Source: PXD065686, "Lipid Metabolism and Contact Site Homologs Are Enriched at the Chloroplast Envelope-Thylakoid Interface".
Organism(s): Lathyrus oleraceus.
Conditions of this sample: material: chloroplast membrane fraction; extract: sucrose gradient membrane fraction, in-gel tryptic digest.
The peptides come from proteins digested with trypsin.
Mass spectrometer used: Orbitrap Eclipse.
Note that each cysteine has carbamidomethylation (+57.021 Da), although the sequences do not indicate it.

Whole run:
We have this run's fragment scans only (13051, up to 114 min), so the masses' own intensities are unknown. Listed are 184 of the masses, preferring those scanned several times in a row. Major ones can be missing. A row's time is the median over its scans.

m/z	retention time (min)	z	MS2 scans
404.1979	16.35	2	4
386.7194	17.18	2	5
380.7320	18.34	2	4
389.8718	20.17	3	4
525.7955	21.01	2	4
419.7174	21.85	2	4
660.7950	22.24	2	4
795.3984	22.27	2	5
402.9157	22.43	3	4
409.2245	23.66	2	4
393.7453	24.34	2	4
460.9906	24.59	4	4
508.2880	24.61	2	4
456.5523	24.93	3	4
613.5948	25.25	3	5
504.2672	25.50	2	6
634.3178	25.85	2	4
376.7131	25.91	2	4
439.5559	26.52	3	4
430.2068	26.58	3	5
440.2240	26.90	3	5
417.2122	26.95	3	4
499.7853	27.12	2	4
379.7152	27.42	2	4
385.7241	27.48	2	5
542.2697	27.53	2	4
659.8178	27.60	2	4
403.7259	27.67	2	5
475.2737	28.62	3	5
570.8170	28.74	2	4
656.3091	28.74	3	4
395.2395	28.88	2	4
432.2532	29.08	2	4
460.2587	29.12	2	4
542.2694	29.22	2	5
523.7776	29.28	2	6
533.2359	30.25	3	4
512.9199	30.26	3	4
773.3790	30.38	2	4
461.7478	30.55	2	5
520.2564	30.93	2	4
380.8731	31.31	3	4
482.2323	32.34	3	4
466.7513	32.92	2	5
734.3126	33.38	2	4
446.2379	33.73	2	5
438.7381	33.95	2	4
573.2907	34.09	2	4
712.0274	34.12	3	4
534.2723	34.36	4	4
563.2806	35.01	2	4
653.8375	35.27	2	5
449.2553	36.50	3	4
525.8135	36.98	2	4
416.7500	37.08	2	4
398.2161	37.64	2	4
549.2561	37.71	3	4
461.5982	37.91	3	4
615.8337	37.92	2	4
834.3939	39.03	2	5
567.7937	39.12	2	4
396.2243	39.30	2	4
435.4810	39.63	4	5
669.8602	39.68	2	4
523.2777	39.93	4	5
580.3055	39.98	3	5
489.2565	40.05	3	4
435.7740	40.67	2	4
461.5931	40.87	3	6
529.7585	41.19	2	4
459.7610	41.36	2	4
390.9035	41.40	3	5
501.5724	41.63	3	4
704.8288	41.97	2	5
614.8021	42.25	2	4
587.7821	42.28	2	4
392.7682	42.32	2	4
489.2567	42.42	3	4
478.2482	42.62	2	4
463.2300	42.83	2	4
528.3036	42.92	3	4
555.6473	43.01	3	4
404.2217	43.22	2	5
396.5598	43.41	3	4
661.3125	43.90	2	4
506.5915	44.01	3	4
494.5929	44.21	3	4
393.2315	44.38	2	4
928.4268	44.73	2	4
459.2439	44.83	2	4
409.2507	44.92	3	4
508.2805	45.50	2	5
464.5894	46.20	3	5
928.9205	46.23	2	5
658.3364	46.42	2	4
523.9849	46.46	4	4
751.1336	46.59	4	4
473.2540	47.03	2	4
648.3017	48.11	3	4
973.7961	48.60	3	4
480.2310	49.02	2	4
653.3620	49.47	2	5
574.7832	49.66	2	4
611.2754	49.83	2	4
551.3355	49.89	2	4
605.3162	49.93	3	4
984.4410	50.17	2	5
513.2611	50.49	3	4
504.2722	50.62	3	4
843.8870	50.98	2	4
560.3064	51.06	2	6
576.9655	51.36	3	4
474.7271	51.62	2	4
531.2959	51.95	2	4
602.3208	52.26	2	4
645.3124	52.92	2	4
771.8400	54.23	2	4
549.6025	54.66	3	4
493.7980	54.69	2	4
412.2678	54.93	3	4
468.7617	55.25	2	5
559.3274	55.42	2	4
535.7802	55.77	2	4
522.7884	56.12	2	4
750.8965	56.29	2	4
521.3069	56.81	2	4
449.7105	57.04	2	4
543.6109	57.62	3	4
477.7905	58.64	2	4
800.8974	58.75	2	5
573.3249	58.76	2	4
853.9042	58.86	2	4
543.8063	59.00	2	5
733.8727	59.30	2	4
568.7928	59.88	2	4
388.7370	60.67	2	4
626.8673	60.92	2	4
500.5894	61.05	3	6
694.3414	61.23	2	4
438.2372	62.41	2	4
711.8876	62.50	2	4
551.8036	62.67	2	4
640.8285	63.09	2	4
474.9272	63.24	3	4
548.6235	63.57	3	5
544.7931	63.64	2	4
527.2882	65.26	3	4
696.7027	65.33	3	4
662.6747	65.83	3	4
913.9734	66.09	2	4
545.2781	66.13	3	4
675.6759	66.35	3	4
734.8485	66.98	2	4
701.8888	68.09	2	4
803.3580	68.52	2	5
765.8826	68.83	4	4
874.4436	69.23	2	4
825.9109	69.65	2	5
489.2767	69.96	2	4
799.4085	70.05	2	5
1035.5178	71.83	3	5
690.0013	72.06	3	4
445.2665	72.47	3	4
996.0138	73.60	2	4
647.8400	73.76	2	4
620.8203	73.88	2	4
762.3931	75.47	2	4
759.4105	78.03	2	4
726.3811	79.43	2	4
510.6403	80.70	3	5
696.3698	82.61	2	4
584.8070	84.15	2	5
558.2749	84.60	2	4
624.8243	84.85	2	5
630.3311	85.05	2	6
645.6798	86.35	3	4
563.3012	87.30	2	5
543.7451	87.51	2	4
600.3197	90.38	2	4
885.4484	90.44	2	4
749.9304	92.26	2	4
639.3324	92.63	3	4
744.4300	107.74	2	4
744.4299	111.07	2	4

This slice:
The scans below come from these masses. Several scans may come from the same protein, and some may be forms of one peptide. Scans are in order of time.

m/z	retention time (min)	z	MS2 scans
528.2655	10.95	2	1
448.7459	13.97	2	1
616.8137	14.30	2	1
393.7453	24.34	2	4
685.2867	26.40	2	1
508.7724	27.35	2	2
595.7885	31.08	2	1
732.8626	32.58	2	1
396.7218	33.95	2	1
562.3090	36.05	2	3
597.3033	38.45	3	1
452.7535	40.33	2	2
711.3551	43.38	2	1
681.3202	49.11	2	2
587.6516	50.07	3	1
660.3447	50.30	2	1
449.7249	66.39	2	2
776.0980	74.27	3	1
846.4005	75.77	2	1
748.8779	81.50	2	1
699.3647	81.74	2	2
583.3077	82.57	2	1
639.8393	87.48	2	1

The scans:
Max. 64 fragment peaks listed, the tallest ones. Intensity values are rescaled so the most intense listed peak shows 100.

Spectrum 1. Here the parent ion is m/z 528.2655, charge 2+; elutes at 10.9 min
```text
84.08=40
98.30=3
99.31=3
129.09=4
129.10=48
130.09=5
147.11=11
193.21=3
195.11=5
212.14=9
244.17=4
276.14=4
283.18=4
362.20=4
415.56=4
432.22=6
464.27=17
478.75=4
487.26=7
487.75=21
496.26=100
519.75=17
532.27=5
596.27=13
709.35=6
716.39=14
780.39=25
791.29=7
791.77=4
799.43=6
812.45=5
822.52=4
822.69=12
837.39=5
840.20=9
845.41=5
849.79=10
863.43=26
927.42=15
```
Proposed peptides:
- KM[Oxidation]ALSM[Oxidation]SQK (confident)
Protein: Protein FATTY ACID EXPORT 2, chloroplastic (KIW84_040727, A0A9D5AQ56)
Peaks accounted for:
84.08	K-NH3 immonium
129.10	y1-H2O
130.09	y1-NH3
147.11	y1
212.14	b2-CH4SO
276.14	b2
283.18	b3-CH4SO
362.20	y3
496.26	p-CH4SO++
519.75	p-NH3++
532.27	y5-CH4SO
596.27	y5
709.35	y6
716.39	y7-CH4SO
780.39	y7
845.41	b8-CH4SO
863.43	y8-CH4SO
927.42	y8

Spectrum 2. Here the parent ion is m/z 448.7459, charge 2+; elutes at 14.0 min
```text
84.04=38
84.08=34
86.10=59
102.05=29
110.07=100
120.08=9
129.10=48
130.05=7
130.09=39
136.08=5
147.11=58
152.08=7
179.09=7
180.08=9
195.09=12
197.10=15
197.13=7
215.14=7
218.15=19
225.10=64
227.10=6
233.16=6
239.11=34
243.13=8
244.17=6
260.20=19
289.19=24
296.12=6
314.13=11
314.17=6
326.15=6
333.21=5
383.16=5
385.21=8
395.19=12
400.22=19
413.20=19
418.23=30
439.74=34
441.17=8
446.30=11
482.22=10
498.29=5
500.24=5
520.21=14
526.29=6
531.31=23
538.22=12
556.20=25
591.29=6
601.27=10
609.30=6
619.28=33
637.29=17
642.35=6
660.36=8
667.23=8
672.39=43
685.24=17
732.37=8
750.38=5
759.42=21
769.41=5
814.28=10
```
Proposed peptides:
- HSPESVIK (confident)
Protein: Ftsh-like protease (ftsh11, Q6A167)
Peaks accounted for:
84.04	E-H2O immonium
84.08	K-NH3 immonium
86.10	L/I immonium
102.05	E immonium
110.07	H immonium
129.10	y1-H2O
130.09	y1-NH3
147.11	y1
197.10	a2
215.14	y4-NH3++
225.10	b2
227.10	internal PE
260.20	y2
296.12	internal SPE-H2O
314.13	internal SPE
413.20	internal PESV
439.74	p-H2O++
446.30	y4
520.21	b5-H2O
526.29	internal PESVI
609.30	a6
619.28	b6-H2O
637.29	b6
672.39	y6
732.37	b7-H2O
750.38	b7
759.42	y7

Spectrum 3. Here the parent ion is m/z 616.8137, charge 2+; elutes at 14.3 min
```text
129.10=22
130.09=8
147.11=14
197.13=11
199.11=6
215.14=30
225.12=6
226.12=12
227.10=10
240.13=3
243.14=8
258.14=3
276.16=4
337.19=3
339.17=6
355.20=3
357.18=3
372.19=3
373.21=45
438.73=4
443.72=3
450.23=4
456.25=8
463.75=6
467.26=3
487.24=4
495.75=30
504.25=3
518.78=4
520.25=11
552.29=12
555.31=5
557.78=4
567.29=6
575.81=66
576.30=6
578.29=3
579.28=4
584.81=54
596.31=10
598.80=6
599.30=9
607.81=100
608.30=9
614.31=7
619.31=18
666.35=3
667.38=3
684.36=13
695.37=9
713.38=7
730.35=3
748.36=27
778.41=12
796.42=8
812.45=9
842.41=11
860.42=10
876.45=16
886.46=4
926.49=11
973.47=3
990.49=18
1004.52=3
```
Proposed peptides:
- ELNKEVM[Oxidation]PEK (confident)
Protein: Ftsh-like protease (ftsh11, Q6A167)
Peaks accounted for:
129.10	y1-H2O
130.09	y1-NH3
147.11	y1
199.11	internal PE-CO
215.14	a2
225.12	b2-H2O
227.10	internal PE
258.14	y2-H2O
276.16	y2
339.17	b3-H2O
355.20	y3-H2O
357.18	b3
372.19	internal NKE
373.21	y3
438.73	y7++
456.25	y4-CH4SO
463.75	y8-CH4SO++
467.26	b4-H2O
487.24	y8-NH3++
495.75	y8++
504.25	internal KEVM[Oxidation]
520.25	y4
552.29	y9++
555.31	y5-CH4SO
584.81	p-CH4SO++
596.31	b5-H2O
607.81	p-H2O++
608.30	p-NH3++
614.31	b5
619.31	y5
684.36	y6-CH4SO
695.37	b6-H2O
713.38	b6
730.35	y6-H2O
748.36	y6
796.42	b7-CH4SO
812.45	y7-CH4SO
842.41	b7-H2O
860.42	b7
876.45	y7
926.49	y8-CH4SO
973.47	y8-NH3
990.49	y8

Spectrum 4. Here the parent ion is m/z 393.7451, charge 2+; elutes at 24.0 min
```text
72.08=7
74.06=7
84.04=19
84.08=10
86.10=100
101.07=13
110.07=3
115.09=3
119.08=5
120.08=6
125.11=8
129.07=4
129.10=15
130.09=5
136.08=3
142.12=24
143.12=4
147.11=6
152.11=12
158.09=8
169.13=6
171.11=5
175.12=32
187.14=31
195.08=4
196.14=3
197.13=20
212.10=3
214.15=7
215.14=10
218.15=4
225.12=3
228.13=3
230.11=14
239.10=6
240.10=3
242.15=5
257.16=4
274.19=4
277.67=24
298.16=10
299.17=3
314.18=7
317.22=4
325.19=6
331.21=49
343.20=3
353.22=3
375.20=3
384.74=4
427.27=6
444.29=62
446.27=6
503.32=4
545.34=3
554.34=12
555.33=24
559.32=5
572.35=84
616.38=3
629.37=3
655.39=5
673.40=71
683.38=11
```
Proposed peptides:
- LTQLGVR (fairly confident)
Protein: (S)-ureidoglycine aminohydrolase cupin domain-containing protein (KIW84_063535, A0A9D4WBI4)
Peaks accounted for:
72.08	V immonium
74.06	T immonium
84.04	Q-NH3 immonium
86.10	L/I immonium
101.07	Q immonium
143.12	internal LG-CO
158.09	y1-NH3
171.11	internal LG
175.12	y1
187.14	a2
197.13	b2-H2O
212.10	internal TQ-H2O
214.15	internal QL-CO
215.14	b2
230.11	internal TQ
242.15	internal QL
257.16	y2-NH3
274.19	y2
299.17	internal QLG
314.18	y3-NH3
325.19	b3-H2O
331.21	y3
343.20	b3
427.27	y4-NH3
444.29	y4
555.33	y5-NH3
572.35	y5
655.39	y6-H2O
673.40	y6

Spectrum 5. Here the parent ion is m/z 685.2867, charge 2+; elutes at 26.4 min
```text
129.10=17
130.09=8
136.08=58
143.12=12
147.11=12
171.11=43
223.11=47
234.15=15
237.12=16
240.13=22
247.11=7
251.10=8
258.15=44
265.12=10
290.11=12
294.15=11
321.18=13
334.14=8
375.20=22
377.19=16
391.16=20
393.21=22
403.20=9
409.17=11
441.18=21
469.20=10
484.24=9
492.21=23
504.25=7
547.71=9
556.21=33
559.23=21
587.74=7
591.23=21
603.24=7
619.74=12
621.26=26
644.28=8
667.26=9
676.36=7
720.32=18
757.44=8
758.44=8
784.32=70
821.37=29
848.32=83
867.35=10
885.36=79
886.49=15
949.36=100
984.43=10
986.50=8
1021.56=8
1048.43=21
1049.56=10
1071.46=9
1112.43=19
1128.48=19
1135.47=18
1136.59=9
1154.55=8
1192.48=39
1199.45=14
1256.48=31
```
Proposed peptides:
- IGSYTYEDM[Oxidation]M[Oxidation]K (confident)
Protein: Porphobilinogen deaminase, chloroplastic (HEMC, Q43082)
Peaks accounted for:
129.10	y1-H2O
130.09	y1-NH3
136.08	Y immonium
143.12	a2
147.11	y1
171.11	b2
223.11	internal SY-CO
237.12	internal YT-CO
240.13	b3-H2O
247.11	internal YT-H2O
251.10	internal SY
258.15	b3
265.12	internal YT
294.15	y2
377.19	y3-CH4SO
403.20	b4-H2O
409.17	internal GSYT
441.18	y3
492.21	y4-CH4SO
504.25	b5-H2O
547.71	y8-H2O++
556.21	y4
591.23	y9-H2O++
619.74	y10-H2O++
621.26	y5-CH4SO
784.32	y6-CH4SO
848.32	y6
885.36	y7-CH4SO
949.36	y7
1048.43	y8-CH4SO
1112.43	y8
1135.47	y9-CH4SO
1192.48	y10-CH4SO
1199.45	y9
1256.48	y10

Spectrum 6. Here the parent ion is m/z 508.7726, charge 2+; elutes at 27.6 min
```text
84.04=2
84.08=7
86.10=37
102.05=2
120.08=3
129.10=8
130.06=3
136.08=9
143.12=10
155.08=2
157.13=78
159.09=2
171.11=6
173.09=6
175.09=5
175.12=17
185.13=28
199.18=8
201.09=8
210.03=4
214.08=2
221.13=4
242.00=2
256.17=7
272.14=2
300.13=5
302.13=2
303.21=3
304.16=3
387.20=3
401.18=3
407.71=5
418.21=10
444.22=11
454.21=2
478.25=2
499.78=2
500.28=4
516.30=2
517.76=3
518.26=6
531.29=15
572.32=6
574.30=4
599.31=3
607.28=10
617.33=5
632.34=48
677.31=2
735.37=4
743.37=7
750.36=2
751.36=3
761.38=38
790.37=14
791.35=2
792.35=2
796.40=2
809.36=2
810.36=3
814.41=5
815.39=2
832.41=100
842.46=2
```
Proposed peptides:
- ALAETLNER (confident)
Protein: Uncharacterized protein (KIW84_076661, A0A9D4VX45)
Peaks accounted for:
84.04	E-H2O immonium
86.10	L/I immonium
102.05	E immonium
157.13	a2
173.09	internal AE-CO
175.12	y1
185.13	b2
201.09	internal AE
256.17	b3
302.13	internal AET
304.16	y2
401.18	y3-NH3
407.71	y7-H2O++
418.21	y3
531.29	y4
632.34	y5
743.37	y6-H2O
761.38	y6
814.41	y7-H2O
815.39	y7-NH3
832.41	y7

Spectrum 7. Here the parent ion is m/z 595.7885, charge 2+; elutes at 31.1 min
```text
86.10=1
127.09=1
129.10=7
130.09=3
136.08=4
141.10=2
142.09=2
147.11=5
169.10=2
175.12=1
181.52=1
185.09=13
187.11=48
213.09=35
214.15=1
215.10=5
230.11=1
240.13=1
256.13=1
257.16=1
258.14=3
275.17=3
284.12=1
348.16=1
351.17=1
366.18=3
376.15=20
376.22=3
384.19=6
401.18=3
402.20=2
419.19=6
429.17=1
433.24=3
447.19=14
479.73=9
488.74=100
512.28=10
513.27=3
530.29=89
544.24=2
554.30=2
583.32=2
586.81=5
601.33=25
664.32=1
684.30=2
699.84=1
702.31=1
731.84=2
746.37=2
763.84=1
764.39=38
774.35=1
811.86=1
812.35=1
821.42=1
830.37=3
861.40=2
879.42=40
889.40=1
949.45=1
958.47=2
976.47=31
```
Proposed peptides:
- DVPDYAPGTQK (confident)
Protein: Uncharacterized protein (KIW84_050327, A0A9D5ABX6)
Peaks accounted for:
129.10	y1-H2O
130.09	y1-NH3
136.08	Y immonium
141.10	internal AP-CO
147.11	y1
169.10	internal AP
185.09	internal PD-CO
187.11	a2
213.09	internal PD
215.10	b2
230.11	internal TQ
256.13	internal PGT
257.16	y2-H2O
258.14	y2-NH3
275.17	y2
376.15	internal PDY
376.22	y3
384.19	internal PGTQ
433.24	y4
447.19	internal PDYA
479.73	y9-H2O++
488.74	y9++
512.28	y5-H2O
513.27	y5-NH3
530.29	y5
544.24	internal PDYAP
583.32	y6-H2O
601.33	y6
764.39	y7
861.40	y8-H2O
879.42	y8
958.47	y9-H2O
976.47	y9

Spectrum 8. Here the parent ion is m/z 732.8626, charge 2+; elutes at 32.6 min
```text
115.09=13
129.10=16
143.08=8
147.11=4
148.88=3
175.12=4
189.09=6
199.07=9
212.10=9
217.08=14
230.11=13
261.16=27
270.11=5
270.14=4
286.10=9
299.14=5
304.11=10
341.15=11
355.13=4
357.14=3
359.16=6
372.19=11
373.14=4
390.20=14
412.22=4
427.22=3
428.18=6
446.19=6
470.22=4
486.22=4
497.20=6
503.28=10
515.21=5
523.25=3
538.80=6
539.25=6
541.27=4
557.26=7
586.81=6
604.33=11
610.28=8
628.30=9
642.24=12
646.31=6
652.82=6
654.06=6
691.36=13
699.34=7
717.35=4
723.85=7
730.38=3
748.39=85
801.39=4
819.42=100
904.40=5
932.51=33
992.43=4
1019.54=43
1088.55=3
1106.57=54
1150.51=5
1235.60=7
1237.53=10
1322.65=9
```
Proposed peptides:
- AASESSLAGSTLENK (confident)
Protein: Peroxisomal nicotinamide adenine dinucleotide carrier (KIW84_063108, A0A9D4W6T9)
Peaks accounted for:
115.09	a2
129.10	y1-H2O
143.08	b2
147.11	y1
189.09	internal ST
199.07	internal SE-H2O
212.10	b3-H2O
217.08	internal SE
230.11	b3
261.16	y2
286.10	internal SES-H2O
304.11	internal SES
341.15	b4-H2O
359.16	b4
372.19	y3-H2O
390.20	y3
428.18	b5-H2O
446.19	b5
503.28	y4
515.21	b6-H2O
604.33	y5
628.30	b7-H2O
646.31	b7
652.82	y13-H2O++
691.36	y6
717.35	b8
723.85	p-H2O++
730.38	y7-H2O
748.39	y7
819.42	y8
932.51	y9
1019.54	y10
1106.57	y11
1235.60	y12
1322.65	y13

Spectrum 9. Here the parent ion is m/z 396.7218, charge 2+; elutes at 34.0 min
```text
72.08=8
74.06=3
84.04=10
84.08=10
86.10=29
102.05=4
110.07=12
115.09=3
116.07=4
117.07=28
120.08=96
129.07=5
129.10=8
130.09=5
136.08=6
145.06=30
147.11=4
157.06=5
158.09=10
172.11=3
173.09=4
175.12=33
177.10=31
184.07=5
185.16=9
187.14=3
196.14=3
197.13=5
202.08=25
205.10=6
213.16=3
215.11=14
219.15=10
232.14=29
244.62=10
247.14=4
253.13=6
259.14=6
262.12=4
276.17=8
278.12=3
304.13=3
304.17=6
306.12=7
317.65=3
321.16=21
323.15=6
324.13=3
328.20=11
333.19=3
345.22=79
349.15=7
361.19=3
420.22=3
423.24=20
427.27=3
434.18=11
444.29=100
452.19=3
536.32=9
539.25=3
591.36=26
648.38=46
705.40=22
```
Proposed peptides:
- SGGFVIGR (confident)
Protein: Protein DETOXIFICATION (KIW84_020029, A0A9D4Y6A6)
Peaks accounted for:
72.08	V immonium
86.10	L/I immonium
117.07	a2
120.08	F immonium
145.06	b2
158.09	y1-NH3
175.12	y1
177.10	internal GF-CO
184.07	b3-H2O
185.16	internal VI-CO
202.08	b3
205.10	internal GF
213.16	internal VI
215.11	y2-NH3
219.15	internal FV-CO
232.14	y2
247.14	internal FV
262.12	internal GGF
304.17	internal GFV
321.16	a4
328.20	y3-NH3
345.22	y3
349.15	b4
361.19	internal GGFV
427.27	y4-NH3
444.29	y4
591.36	y5
648.38	y6
705.40	y7
Looks chimeric with: EGHQVTLFTR (3+, m/z 396.54): y2 276.17, b3 324.13, y3 423.24, b4 452.19, y4 536.32

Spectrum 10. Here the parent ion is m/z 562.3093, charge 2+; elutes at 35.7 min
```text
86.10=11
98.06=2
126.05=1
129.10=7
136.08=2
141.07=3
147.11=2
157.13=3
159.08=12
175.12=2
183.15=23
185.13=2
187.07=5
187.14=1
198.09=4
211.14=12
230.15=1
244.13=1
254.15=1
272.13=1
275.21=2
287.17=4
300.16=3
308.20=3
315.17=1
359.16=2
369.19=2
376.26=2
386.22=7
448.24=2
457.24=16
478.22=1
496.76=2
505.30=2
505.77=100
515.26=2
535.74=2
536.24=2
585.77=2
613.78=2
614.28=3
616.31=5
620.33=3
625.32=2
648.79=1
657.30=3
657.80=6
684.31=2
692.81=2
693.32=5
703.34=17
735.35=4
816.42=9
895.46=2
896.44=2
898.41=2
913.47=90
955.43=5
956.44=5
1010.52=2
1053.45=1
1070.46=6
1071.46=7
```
Proposed peptides:
- LPPLSTEPNR (confident)
Protein: Thylakoid lumenal 17.4 kDa protein (KIW84_052352, A0A9D4WPU8)
Peaks accounted for:
86.10	L/I immonium
175.12	y1
183.15	a2
211.14	b2
308.20	b3
369.19	y3-NH3
386.22	y3
448.24	y8-H2O++
457.24	y8++
496.76	y9-H2O++
505.77	y9++
515.26	y4
616.31	y5
625.32	internal PPLSTE
703.34	y6
816.42	y7
895.46	y8-H2O
896.44	y8-NH3
913.47	y8
1010.52	y9
Looks chimeric with: DAIASGVDGYDDETKK (3+, m/z 561.93): y1 147.11, b2 187.07, y2 275.21, b3 300.16, y3 376.26, y4 505.30, y5 620.33, y6 735.35, y7 898.41, y8 955.43, y9 1070.46

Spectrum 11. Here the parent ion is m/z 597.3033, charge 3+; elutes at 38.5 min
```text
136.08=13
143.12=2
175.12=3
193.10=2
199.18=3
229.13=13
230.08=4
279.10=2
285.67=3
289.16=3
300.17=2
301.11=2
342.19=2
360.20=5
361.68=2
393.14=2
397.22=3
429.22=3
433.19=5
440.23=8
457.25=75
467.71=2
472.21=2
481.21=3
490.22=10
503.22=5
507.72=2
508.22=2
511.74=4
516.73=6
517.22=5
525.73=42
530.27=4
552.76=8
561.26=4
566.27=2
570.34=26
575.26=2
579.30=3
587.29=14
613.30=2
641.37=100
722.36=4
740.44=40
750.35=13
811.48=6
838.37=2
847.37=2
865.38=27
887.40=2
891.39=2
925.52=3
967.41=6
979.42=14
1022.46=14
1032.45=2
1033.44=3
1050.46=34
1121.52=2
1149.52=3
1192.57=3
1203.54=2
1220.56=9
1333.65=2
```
Proposed peptides:
- GRGASTGYDNAVALPAGGR (confident)
Protein: Oxygen-evolving enhancer protein 1, chloroplastic (PSBO, P14226)
Peaks accounted for:
136.08	Y immonium
175.12	y1
229.13	y5++
230.08	internal DN
279.10	internal YD
285.67	y6++
289.16	y3
301.11	internal DNA
342.19	b4
360.20	y4
393.14	internal YDN
429.22	b5
433.19	b9++
440.23	y5-NH3
457.25	y5
481.21	b10-H2O++
490.22	b10++
516.73	b11-H2O++
517.22	b11-NH3++
525.73	b11++
530.27	b6
566.27	b12-H2O++
570.34	y6
575.26	b12++
587.29	b7
641.37	y7
722.36	a8
740.44	y8
750.35	b8
811.48	y9
847.37	b9-H2O
865.38	b9
925.52	y10
979.42	b10
1022.46	a11
1032.45	b11-H2O
1033.44	b11-NH3
1050.46	b11
1149.52	b12
1192.57	a13
1203.54	b13-NH3
1220.56	b13
1333.65	b14

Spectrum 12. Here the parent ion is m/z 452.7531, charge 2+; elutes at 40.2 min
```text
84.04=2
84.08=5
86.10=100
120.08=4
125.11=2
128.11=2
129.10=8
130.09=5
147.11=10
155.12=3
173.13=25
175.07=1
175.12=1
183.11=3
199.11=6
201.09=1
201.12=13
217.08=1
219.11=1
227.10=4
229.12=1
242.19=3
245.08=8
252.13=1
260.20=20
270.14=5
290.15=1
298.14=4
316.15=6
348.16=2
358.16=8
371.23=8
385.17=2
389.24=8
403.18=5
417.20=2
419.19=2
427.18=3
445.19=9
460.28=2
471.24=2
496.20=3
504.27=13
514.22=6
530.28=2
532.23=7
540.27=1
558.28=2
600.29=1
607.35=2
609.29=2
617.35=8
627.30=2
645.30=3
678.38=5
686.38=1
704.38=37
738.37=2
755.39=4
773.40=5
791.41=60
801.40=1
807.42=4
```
Proposed peptides:
- ISSLDELK (confident)
Protein: Structural constituent of ribosome (KIW84_055865, A0A9D4WYY3)
Peaks accounted for:
84.04	E-H2O immonium
84.08	K-NH3 immonium
86.10	L/I immonium
129.10	y1-H2O
130.09	y1-NH3
147.11	y1
173.13	a2
175.07	internal SS
183.11	b2-H2O
201.12	b2
217.08	internal DE-CO
229.12	internal LD
242.19	y2-H2O
245.08	internal DE
260.20	y2
270.14	b3-H2O
298.14	internal SLD-H2O
316.15	internal SLD
358.16	internal LDE
371.23	y3-H2O
389.24	y3
403.18	internal SSLD
445.19	internal SLDE
471.24	internal LDEL
504.27	y4
617.35	y5
627.30	b6-H2O
645.30	b6
686.38	y6-H2O
704.38	y6
773.40	y7-H2O
791.41	y7

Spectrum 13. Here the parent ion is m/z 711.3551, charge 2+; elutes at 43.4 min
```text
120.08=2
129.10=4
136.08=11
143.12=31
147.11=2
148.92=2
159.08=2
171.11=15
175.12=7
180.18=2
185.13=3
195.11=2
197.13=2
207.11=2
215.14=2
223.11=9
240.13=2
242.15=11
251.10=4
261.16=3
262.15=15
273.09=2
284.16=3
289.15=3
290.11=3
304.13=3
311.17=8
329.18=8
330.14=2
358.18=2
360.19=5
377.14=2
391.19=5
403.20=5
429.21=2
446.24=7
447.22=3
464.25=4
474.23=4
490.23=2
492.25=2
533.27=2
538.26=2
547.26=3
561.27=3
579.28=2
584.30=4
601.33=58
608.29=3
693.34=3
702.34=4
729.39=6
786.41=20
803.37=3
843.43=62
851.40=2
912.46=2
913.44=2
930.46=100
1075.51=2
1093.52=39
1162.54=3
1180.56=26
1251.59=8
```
Proposed peptides:
- GLASYSGGQPLESR (confident)
Protein: FAD-binding domain-containing protein (KIW84_025148, A0A9D4YHF4)
Peaks accounted for:
136.08	Y immonium
143.12	a2
159.08	internal AS
171.11	b2
175.12	y1
185.13	internal LA
223.11	internal SY-CO
242.15	b3
251.10	internal SY
262.15	y2
311.17	b4-H2O
329.18	b4
330.14	internal SGGQ
391.19	y3
464.25	a5
474.23	b5-H2O
492.25	b5
538.26	y10-H2O++
547.26	y10++
561.27	b6-H2O
584.30	y5-NH3
601.33	y5
702.34	p-H2O++
729.39	y6
786.41	y7
803.37	b9-H2O
843.43	y8
912.46	y9-H2O
913.44	y9-NH3
930.46	y9
1075.51	y10-H2O
1093.52	y10
1162.54	y11-H2O
1180.56	y11
1251.59	y12

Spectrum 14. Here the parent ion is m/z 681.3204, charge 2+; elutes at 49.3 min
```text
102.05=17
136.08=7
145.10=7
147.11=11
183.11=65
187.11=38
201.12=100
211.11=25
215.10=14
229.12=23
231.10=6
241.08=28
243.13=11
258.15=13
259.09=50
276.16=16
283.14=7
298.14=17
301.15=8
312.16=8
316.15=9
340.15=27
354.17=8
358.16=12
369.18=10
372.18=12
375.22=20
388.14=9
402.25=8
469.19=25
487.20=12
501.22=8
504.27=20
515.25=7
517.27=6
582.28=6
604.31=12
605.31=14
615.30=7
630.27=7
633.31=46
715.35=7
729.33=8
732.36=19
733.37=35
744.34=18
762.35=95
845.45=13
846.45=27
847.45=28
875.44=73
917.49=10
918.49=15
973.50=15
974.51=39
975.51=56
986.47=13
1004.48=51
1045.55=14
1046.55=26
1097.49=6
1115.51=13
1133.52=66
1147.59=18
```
Proposed peptides:
- EVEELEEEVEK (confident)
Protein: Violaxanthin de-epoxidase (KIW84_030223, A0A9D4XP18)
Peaks accounted for:
102.05	a1
147.11	y1
201.12	a2
211.11	b2-H2O
229.12	b2
231.10	internal EE-CO
241.08	internal EE-H2O
243.13	internal EL
258.15	y2-H2O
259.09	internal EE
276.16	y2
340.15	b3-H2O
354.17	internal EEL-H2O
358.16	b3
372.18	internal EEL
375.22	y3
388.14	internal EEE
469.19	b4-H2O
487.20	b4
501.22	internal EELE
504.27	y4
582.28	b5-H2O
615.30	y5-H2O
633.31	y5
729.33	b6
744.34	y6-H2O
762.35	y6
875.44	y7
986.47	y8-H2O
1004.48	y8
1115.51	y9-H2O
1133.52	y9

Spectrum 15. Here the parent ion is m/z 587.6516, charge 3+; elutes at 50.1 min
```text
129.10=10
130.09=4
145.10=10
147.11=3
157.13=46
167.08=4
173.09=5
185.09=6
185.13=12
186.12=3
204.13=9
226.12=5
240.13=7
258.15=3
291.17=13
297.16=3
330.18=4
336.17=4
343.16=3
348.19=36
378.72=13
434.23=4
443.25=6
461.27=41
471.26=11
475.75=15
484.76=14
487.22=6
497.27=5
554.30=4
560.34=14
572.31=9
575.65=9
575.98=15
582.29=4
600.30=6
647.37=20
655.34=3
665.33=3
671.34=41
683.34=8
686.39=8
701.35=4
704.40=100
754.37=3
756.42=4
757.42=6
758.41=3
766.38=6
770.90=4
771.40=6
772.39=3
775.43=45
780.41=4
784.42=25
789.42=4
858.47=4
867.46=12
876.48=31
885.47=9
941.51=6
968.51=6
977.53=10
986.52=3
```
Proposed peptides:
- AIEKNDLTTAGSVLGSGK (confident)
Protein: Maintenance of Photosystem II under High light 2 C-terminal domain-containing protein (KIW84_041312, A0A9D4X9L1)
Peaks accounted for:
129.10	y1-H2O
130.09	y1-NH3
145.10	internal TA-CO
147.11	y1
157.13	a2
173.09	internal TA
185.13	b2
186.12	y2-H2O
204.13	y2
240.13	internal EK-H2O
258.15	internal EK
291.17	y3
330.18	y4-H2O
336.17	b6++
343.16	internal NDL
348.19	y4
434.23	b8-H2O++
461.27	y5
471.26	internal KNDL
484.76	b9-H2O++
487.22	internal EKND
560.34	y6
647.37	y7
671.34	b6
686.39	y8-H2O
704.40	y8
757.42	y9-H2O
758.41	y9-NH3
770.90	b16-NH3++
771.40	b16-NH3++ isotope
775.43	y9
780.41	y16-NH3++
784.42	b7
858.47	y10-H2O
867.46	b8-H2O
876.48	y10
885.47	b8
968.51	b9-H2O
977.53	y11
986.52	b9

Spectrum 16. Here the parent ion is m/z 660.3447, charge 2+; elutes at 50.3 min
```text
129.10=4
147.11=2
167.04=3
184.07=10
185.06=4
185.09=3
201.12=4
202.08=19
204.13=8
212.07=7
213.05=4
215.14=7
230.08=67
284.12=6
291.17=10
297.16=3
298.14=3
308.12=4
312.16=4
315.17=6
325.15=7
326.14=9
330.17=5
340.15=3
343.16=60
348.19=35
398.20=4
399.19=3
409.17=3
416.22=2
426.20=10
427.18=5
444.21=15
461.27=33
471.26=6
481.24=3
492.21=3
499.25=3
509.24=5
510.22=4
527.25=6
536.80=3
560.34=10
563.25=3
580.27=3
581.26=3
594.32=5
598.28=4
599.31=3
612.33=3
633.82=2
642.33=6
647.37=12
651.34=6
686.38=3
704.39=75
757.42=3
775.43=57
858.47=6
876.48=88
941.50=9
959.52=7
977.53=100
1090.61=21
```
Relative to scan 15, this peptide measures about 441.26 Da lighter. Shared peaks include scan 15's y4, y5, y6, y7, y8, y9, y10 and y11. Shifted by that mass: that scan's b6 to 230.08 (b2 here), b7 to 343.16 (b3 here), b8 to 444.21 (b4 here).
Proposed peptides:
- NDLTTAGSVLGSGK (confident)
Protein: Maintenance of Photosystem II under High light 2 C-terminal domain-containing protein (KIW84_041312, A0A9D4X9L1)
Peaks accounted for:
129.10	y1-H2O
147.11	y1
202.08	a2
204.13	y2
212.07	b2-H2O
213.05	b2-NH3
215.14	internal LT
230.08	b2
291.17	y3
315.17	a3
325.15	b3-H2O
326.14	b3-NH3
343.16	b3
348.19	y4
416.22	a4
426.20	b4-H2O
427.18	b4-NH3
444.21	b4
461.27	y5
527.25	b5-H2O
536.80	y12-H2O++
560.34	y6
594.32	y13-H2O++
598.28	b6-H2O
647.37	y7
651.34	p-H2O++
686.38	y8-H2O
704.39	y8
757.42	y9-H2O
775.43	y9
858.47	y10-H2O
876.48	y10
959.52	y11-H2O
977.53	y11
1090.61	y12

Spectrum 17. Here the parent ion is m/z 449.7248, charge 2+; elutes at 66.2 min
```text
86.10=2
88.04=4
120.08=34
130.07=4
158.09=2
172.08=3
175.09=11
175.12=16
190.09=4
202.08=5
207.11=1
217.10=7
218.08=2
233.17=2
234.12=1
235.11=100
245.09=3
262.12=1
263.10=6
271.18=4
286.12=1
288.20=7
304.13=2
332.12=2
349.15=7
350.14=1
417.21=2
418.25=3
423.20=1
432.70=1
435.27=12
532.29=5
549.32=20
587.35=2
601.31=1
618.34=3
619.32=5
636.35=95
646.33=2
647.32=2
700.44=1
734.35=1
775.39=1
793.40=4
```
Proposed peptides:
- DFSNFIR (confident)
Protein: Violaxanthin de-epoxidase (KIW84_030223, A0A9D4XP18)
Peaks accounted for:
86.10	L/I immonium
88.04	a1
120.08	F immonium
158.09	y1-NH3
175.12	y1
202.08	internal SN
234.12	internal NF-CO
235.11	a2
245.09	b2-H2O
262.12	internal NF
263.10	b2
271.18	y2-NH3
288.20	y2
332.12	b3-H2O
349.15	internal FSN
350.14	b3
418.25	y3-NH3
435.27	y3
532.29	y4-NH3
549.32	y4
618.34	y5-H2O
619.32	y5-NH3
636.35	y5

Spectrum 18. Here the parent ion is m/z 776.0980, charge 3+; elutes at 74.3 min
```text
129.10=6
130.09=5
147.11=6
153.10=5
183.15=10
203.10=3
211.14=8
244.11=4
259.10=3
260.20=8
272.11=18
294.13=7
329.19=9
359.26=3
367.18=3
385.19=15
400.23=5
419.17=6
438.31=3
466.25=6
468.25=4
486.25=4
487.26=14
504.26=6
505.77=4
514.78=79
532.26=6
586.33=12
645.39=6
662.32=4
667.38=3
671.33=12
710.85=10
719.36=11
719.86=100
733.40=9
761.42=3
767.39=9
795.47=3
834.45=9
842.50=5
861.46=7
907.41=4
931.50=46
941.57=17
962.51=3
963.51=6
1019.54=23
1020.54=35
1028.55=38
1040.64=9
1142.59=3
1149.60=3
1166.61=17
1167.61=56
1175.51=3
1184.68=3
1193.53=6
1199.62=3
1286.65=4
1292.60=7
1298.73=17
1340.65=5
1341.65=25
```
Proposed peptides:
- TTSTLKPIVVSGNPPTFVSAPGR (confident)
Protein: Glycosylated integral ER membrane protein (KIW84_021765, A0A9D5B5S7)
Peaks accounted for:
203.10	b2
259.10	internal SGN
329.19	y3
400.23	y4
438.31	internal KPIV
466.25	y9++
486.25	b5-H2O
487.26	y5
504.26	b5
505.77	y10-H2O++
514.78	y10++
586.33	y6
733.40	y7
834.45	y8
842.50	b8
931.50	y9
941.57	b9
1028.55	y10
1040.64	b10
1142.59	y11
1184.68	b12
1199.62	y12
1286.65	y13
1298.73	b13

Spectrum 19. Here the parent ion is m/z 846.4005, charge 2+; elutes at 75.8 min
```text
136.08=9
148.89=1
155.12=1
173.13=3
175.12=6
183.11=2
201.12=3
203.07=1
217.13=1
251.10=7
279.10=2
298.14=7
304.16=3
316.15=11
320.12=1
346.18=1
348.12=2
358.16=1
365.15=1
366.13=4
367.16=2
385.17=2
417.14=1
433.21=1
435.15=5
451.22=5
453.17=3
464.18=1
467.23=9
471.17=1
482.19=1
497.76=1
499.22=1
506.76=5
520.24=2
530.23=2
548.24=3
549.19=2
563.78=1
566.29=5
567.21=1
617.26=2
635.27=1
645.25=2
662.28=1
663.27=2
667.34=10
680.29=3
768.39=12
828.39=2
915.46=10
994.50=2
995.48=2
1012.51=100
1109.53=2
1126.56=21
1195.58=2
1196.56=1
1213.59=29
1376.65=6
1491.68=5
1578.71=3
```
Proposed peptides:
- ISDYSNPFTTVYER (confident)
Protein: Protein DETOXIFICATION (KIW84_020029, A0A9D4Y6A6)
Peaks accounted for:
136.08	Y immonium
173.13	a2
175.12	y1
183.11	b2-H2O
201.12	b2
203.07	internal SD
251.10	internal YS
279.10	internal DY
298.14	b3-H2O
304.16	y2
316.15	b3
346.18	internal PFT
348.12	internal SDY-H2O
365.15	internal YSN
366.13	internal SDY
453.17	internal SDYS
467.23	y3
497.76	y8-H2O++
506.76	y8++
548.24	b5-H2O
563.78	y9++
566.29	y4
662.28	b6-H2O
663.27	b6-NH3
667.34	y5
680.29	b6
768.39	y6
915.46	y7
994.50	y8-H2O
995.48	y8-NH3
1012.51	y8
1109.53	y9-NH3
1126.56	y9
1195.58	y10-H2O
1196.56	y10-NH3
1213.59	y10
1376.65	y11
1491.68	y12
1578.71	y13

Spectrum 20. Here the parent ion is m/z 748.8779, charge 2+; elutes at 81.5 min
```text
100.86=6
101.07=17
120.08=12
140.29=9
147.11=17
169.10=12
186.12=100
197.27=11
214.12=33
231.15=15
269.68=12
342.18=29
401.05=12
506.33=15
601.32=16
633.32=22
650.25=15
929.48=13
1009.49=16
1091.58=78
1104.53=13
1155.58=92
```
Proposed peptides:
- NVQPEFM[Oxidation]ELFVK (fairly confident)
Protein: Uncharacterized protein (KIW84_050327, A0A9D5ABX6)
Peaks accounted for:
101.07	Q immonium
120.08	F immonium
147.11	y1
186.12	a2
214.12	b2
342.18	b3
633.32	y10-H2O++
650.25	internal PEFM[Oxidation]E
929.48	y7
1091.58	y9-CH4SO
1155.58	y9

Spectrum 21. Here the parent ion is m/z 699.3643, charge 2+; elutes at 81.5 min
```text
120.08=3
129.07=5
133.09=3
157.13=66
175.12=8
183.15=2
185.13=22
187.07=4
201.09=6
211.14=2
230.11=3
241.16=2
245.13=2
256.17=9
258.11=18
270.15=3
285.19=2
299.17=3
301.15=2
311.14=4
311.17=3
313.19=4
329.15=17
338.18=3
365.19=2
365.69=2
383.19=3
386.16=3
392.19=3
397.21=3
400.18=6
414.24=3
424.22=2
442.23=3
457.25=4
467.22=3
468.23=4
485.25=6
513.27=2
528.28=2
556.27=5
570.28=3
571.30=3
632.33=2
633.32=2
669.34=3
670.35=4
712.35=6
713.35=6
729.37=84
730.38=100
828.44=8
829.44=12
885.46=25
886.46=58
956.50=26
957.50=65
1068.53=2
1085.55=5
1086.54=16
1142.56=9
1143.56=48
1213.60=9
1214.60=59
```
Proposed peptides:
- AIAGEAGVPFFYR (confident)
Protein: Ftsh-like protease (ftsh11, Q6A167)
Peaks accounted for:
120.08	F immonium
157.13	a2
175.12	y1
185.13	b2
256.17	b3
258.11	internal AGE
285.19	a4
313.19	b4
329.15	internal AGEA
338.18	y2
424.22	b5-H2O
442.23	b5
468.23	y3-NH3
485.25	y3
513.27	b6
570.28	b7
712.35	y5-NH3
729.37	y5
828.44	y6
885.46	y7
956.50	y8
1085.55	y9
1142.56	y10
1213.60	y11

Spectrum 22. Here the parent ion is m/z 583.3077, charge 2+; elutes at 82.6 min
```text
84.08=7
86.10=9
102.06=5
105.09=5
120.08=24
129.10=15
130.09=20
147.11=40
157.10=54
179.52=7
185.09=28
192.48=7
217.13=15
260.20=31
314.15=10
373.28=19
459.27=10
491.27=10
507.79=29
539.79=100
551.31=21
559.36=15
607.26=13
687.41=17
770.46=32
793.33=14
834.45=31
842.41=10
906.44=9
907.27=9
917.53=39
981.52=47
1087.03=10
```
Proposed peptides:
- SPFM[Oxidation]QWLLK (confident)
Protein: Protein RETICULATA-RELATED 4 (KIW84_073881, A0A9D4VSL0)
Peaks accounted for:
84.08	K-NH3 immonium
86.10	L/I immonium
120.08	F immonium
129.10	y1-H2O
130.09	y1-NH3
147.11	y1
157.10	a2
185.09	b2
260.20	y2
314.15	b3-H2O
373.28	y3
459.27	y7-CH4SO++
491.27	y7++
507.79	y8-CH4SO++
539.79	y8++
551.31	p-CH4SO++
559.36	y4
607.26	b5
687.41	y5
770.46	y6-CH4SO
793.33	b6
834.45	y6
917.53	y7-CH4SO
981.52	y7

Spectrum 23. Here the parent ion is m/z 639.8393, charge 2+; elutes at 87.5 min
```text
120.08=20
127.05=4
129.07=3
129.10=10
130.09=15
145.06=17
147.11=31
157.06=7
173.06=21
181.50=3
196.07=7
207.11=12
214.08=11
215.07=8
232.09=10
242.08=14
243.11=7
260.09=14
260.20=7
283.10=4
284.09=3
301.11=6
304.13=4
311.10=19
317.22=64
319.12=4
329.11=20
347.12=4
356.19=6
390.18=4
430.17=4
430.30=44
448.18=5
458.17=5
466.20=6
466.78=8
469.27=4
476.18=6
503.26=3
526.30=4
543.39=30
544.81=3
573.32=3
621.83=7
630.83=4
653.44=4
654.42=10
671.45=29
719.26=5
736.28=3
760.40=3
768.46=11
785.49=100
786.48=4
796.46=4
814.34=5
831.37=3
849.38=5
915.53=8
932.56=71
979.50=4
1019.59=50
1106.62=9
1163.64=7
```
Proposed peptides:
- N[Deamidated]GSSFNQLLGIK (confident)
Protein: Chlorophyll synthase, chloroplastic (KIW84_034137, A0A9D5B443)
Peaks accounted for:
120.08	F immonium
129.10	y1-H2O
130.09	y1-NH3
145.06	a2
147.11	y1
173.06	b2
232.09	a3
242.08	b3-H2O
243.11	internal NQ
260.09	b3
260.20	y2
317.22	y3
319.12	a4
329.11	b4-H2O
347.12	b4
356.19	internal NQL
390.18	internal FNQ
430.30	y4
466.78	y8++
469.27	internal NQLL
476.18	b5-H2O
503.26	internal FNQL
543.39	y5
544.81	y10-H2O++
573.32	y11-H2O++
630.83	p-H2O++
654.42	y6-NH3
671.45	y6
719.26	b7-NH3
736.28	b7
768.46	y7-NH3
785.49	y7
831.37	b8-H2O
849.38	b8
915.53	y8-NH3
932.56	y8
1019.59	y9
1106.62	y10
1163.64	y11

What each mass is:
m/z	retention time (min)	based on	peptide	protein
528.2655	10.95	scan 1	KM[Oxidation]ALSM[Oxidation]SQK	Protein FATTY ACID EXPORT 2, chloroplastic (A0A9D5AQ56)
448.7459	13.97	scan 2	HSPESVIK	ftsh11
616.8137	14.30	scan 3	ELNKEVM[Oxidation]PEK	ftsh11
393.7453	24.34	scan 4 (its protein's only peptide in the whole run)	LTQLGVR	(S)-ureidoglycine aminohydrolase cupin domain-containing protein (A0A9D4WBI4) (rests on one peptide)
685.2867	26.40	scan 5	IGSYTYEDM[Oxidation]M[Oxidation]K	HEMC
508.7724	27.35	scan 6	ALAETLNER	Uncharacterized protein (A0A9D4VX45)
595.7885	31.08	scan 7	DVPDYAPGTQK	Uncharacterized protein (A0A9D5ABX6)
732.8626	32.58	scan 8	AASESSLAGSTLENK	Peroxisomal nicotinamide adenine dinucleotide carrier (A0A9D4W6T9)
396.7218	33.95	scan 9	SGGFVIGR	Protein DETOXIFICATION (A0A9D4Y6A6)
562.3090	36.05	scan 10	LPPLSTEPNR	Thylakoid lumenal 17.4 kDa protein (A0A9D4WPU8)
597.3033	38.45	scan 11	GRGASTGYDNAVALPAGGR	PSBO
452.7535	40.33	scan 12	ISSLDELK	Structural constituent of ribosome (A0A9D4WYY3)
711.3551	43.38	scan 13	GLASYSGGQPLESR	FAD-binding domain-containing protein (A0A9D4YHF4)
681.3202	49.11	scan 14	EVEELEEEVEK	Violaxanthin de-epoxidase (A0A9D4XP18)
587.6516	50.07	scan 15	AIEKNDLTTAGSVLGSGK	Maintenance of Photosystem II under High light 2 C-terminal domain-containing protein (A0A9D4X9L1)
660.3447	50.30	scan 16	NDLTTAGSVLGSGK	Maintenance of Photosystem II under High light 2 C-terminal domain-containing protein (A0A9D4X9L1)
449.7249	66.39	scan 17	DFSNFIR	Violaxanthin de-epoxidase (A0A9D4XP18)
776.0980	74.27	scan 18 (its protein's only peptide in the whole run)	TTSTLKPIVVSGNPPTFVSAPGR	Glycosylated integral ER membrane protein (A0A9D5B5S7) (rests on one peptide)
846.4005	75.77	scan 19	ISDYSNPFTTVYER	Protein DETOXIFICATION (A0A9D4Y6A6)
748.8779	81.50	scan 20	NVQPEFM[Oxidation]ELFVK	Uncharacterized protein (A0A9D5ABX6)
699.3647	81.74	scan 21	AIAGEAGVPFFYR	ftsh11
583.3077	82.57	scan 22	SPFM[Oxidation]QWLLK	Protein RETICULATA-RELATED 4 (A0A9D4VSL0)
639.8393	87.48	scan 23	N[Deamidated]GSSFNQLLGIK	Chlorophyll synthase, chloroplastic (A0A9D5B443)

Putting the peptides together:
- Scans 2, 3 and 21: 3 peptides of Ftsh-like protease (ftsh11, Q6A167). These scans cover residues 181-188, 325-334 and 392-404 of its 786 residues.
- Scans 7 and 20: 2 peptides of Uncharacterized protein (KIW84_050327, A0A9D5ABX6). These scans cover residues 96-107 and 184-194 of its 340 residues.
- Scans 9 and 19: 2 peptides of Protein DETOXIFICATION (KIW84_020029, A0A9D4Y6A6). These scans cover residues 222-235 and 385-392 of its 598 residues.
- Scans 14 and 17: 2 peptides of Violaxanthin de-epoxidase (KIW84_030223, A0A9D4XP18). These scans cover residues 360-366 and 395-405 of its 467 residues.
- Scans 15 and 16: 2 peptides of Maintenance of Photosystem II under High light 2 C-terminal domain-containing protein (KIW84_041312, A0A9D4X9L1). These scans cover residues 123-140 of its 215 residues.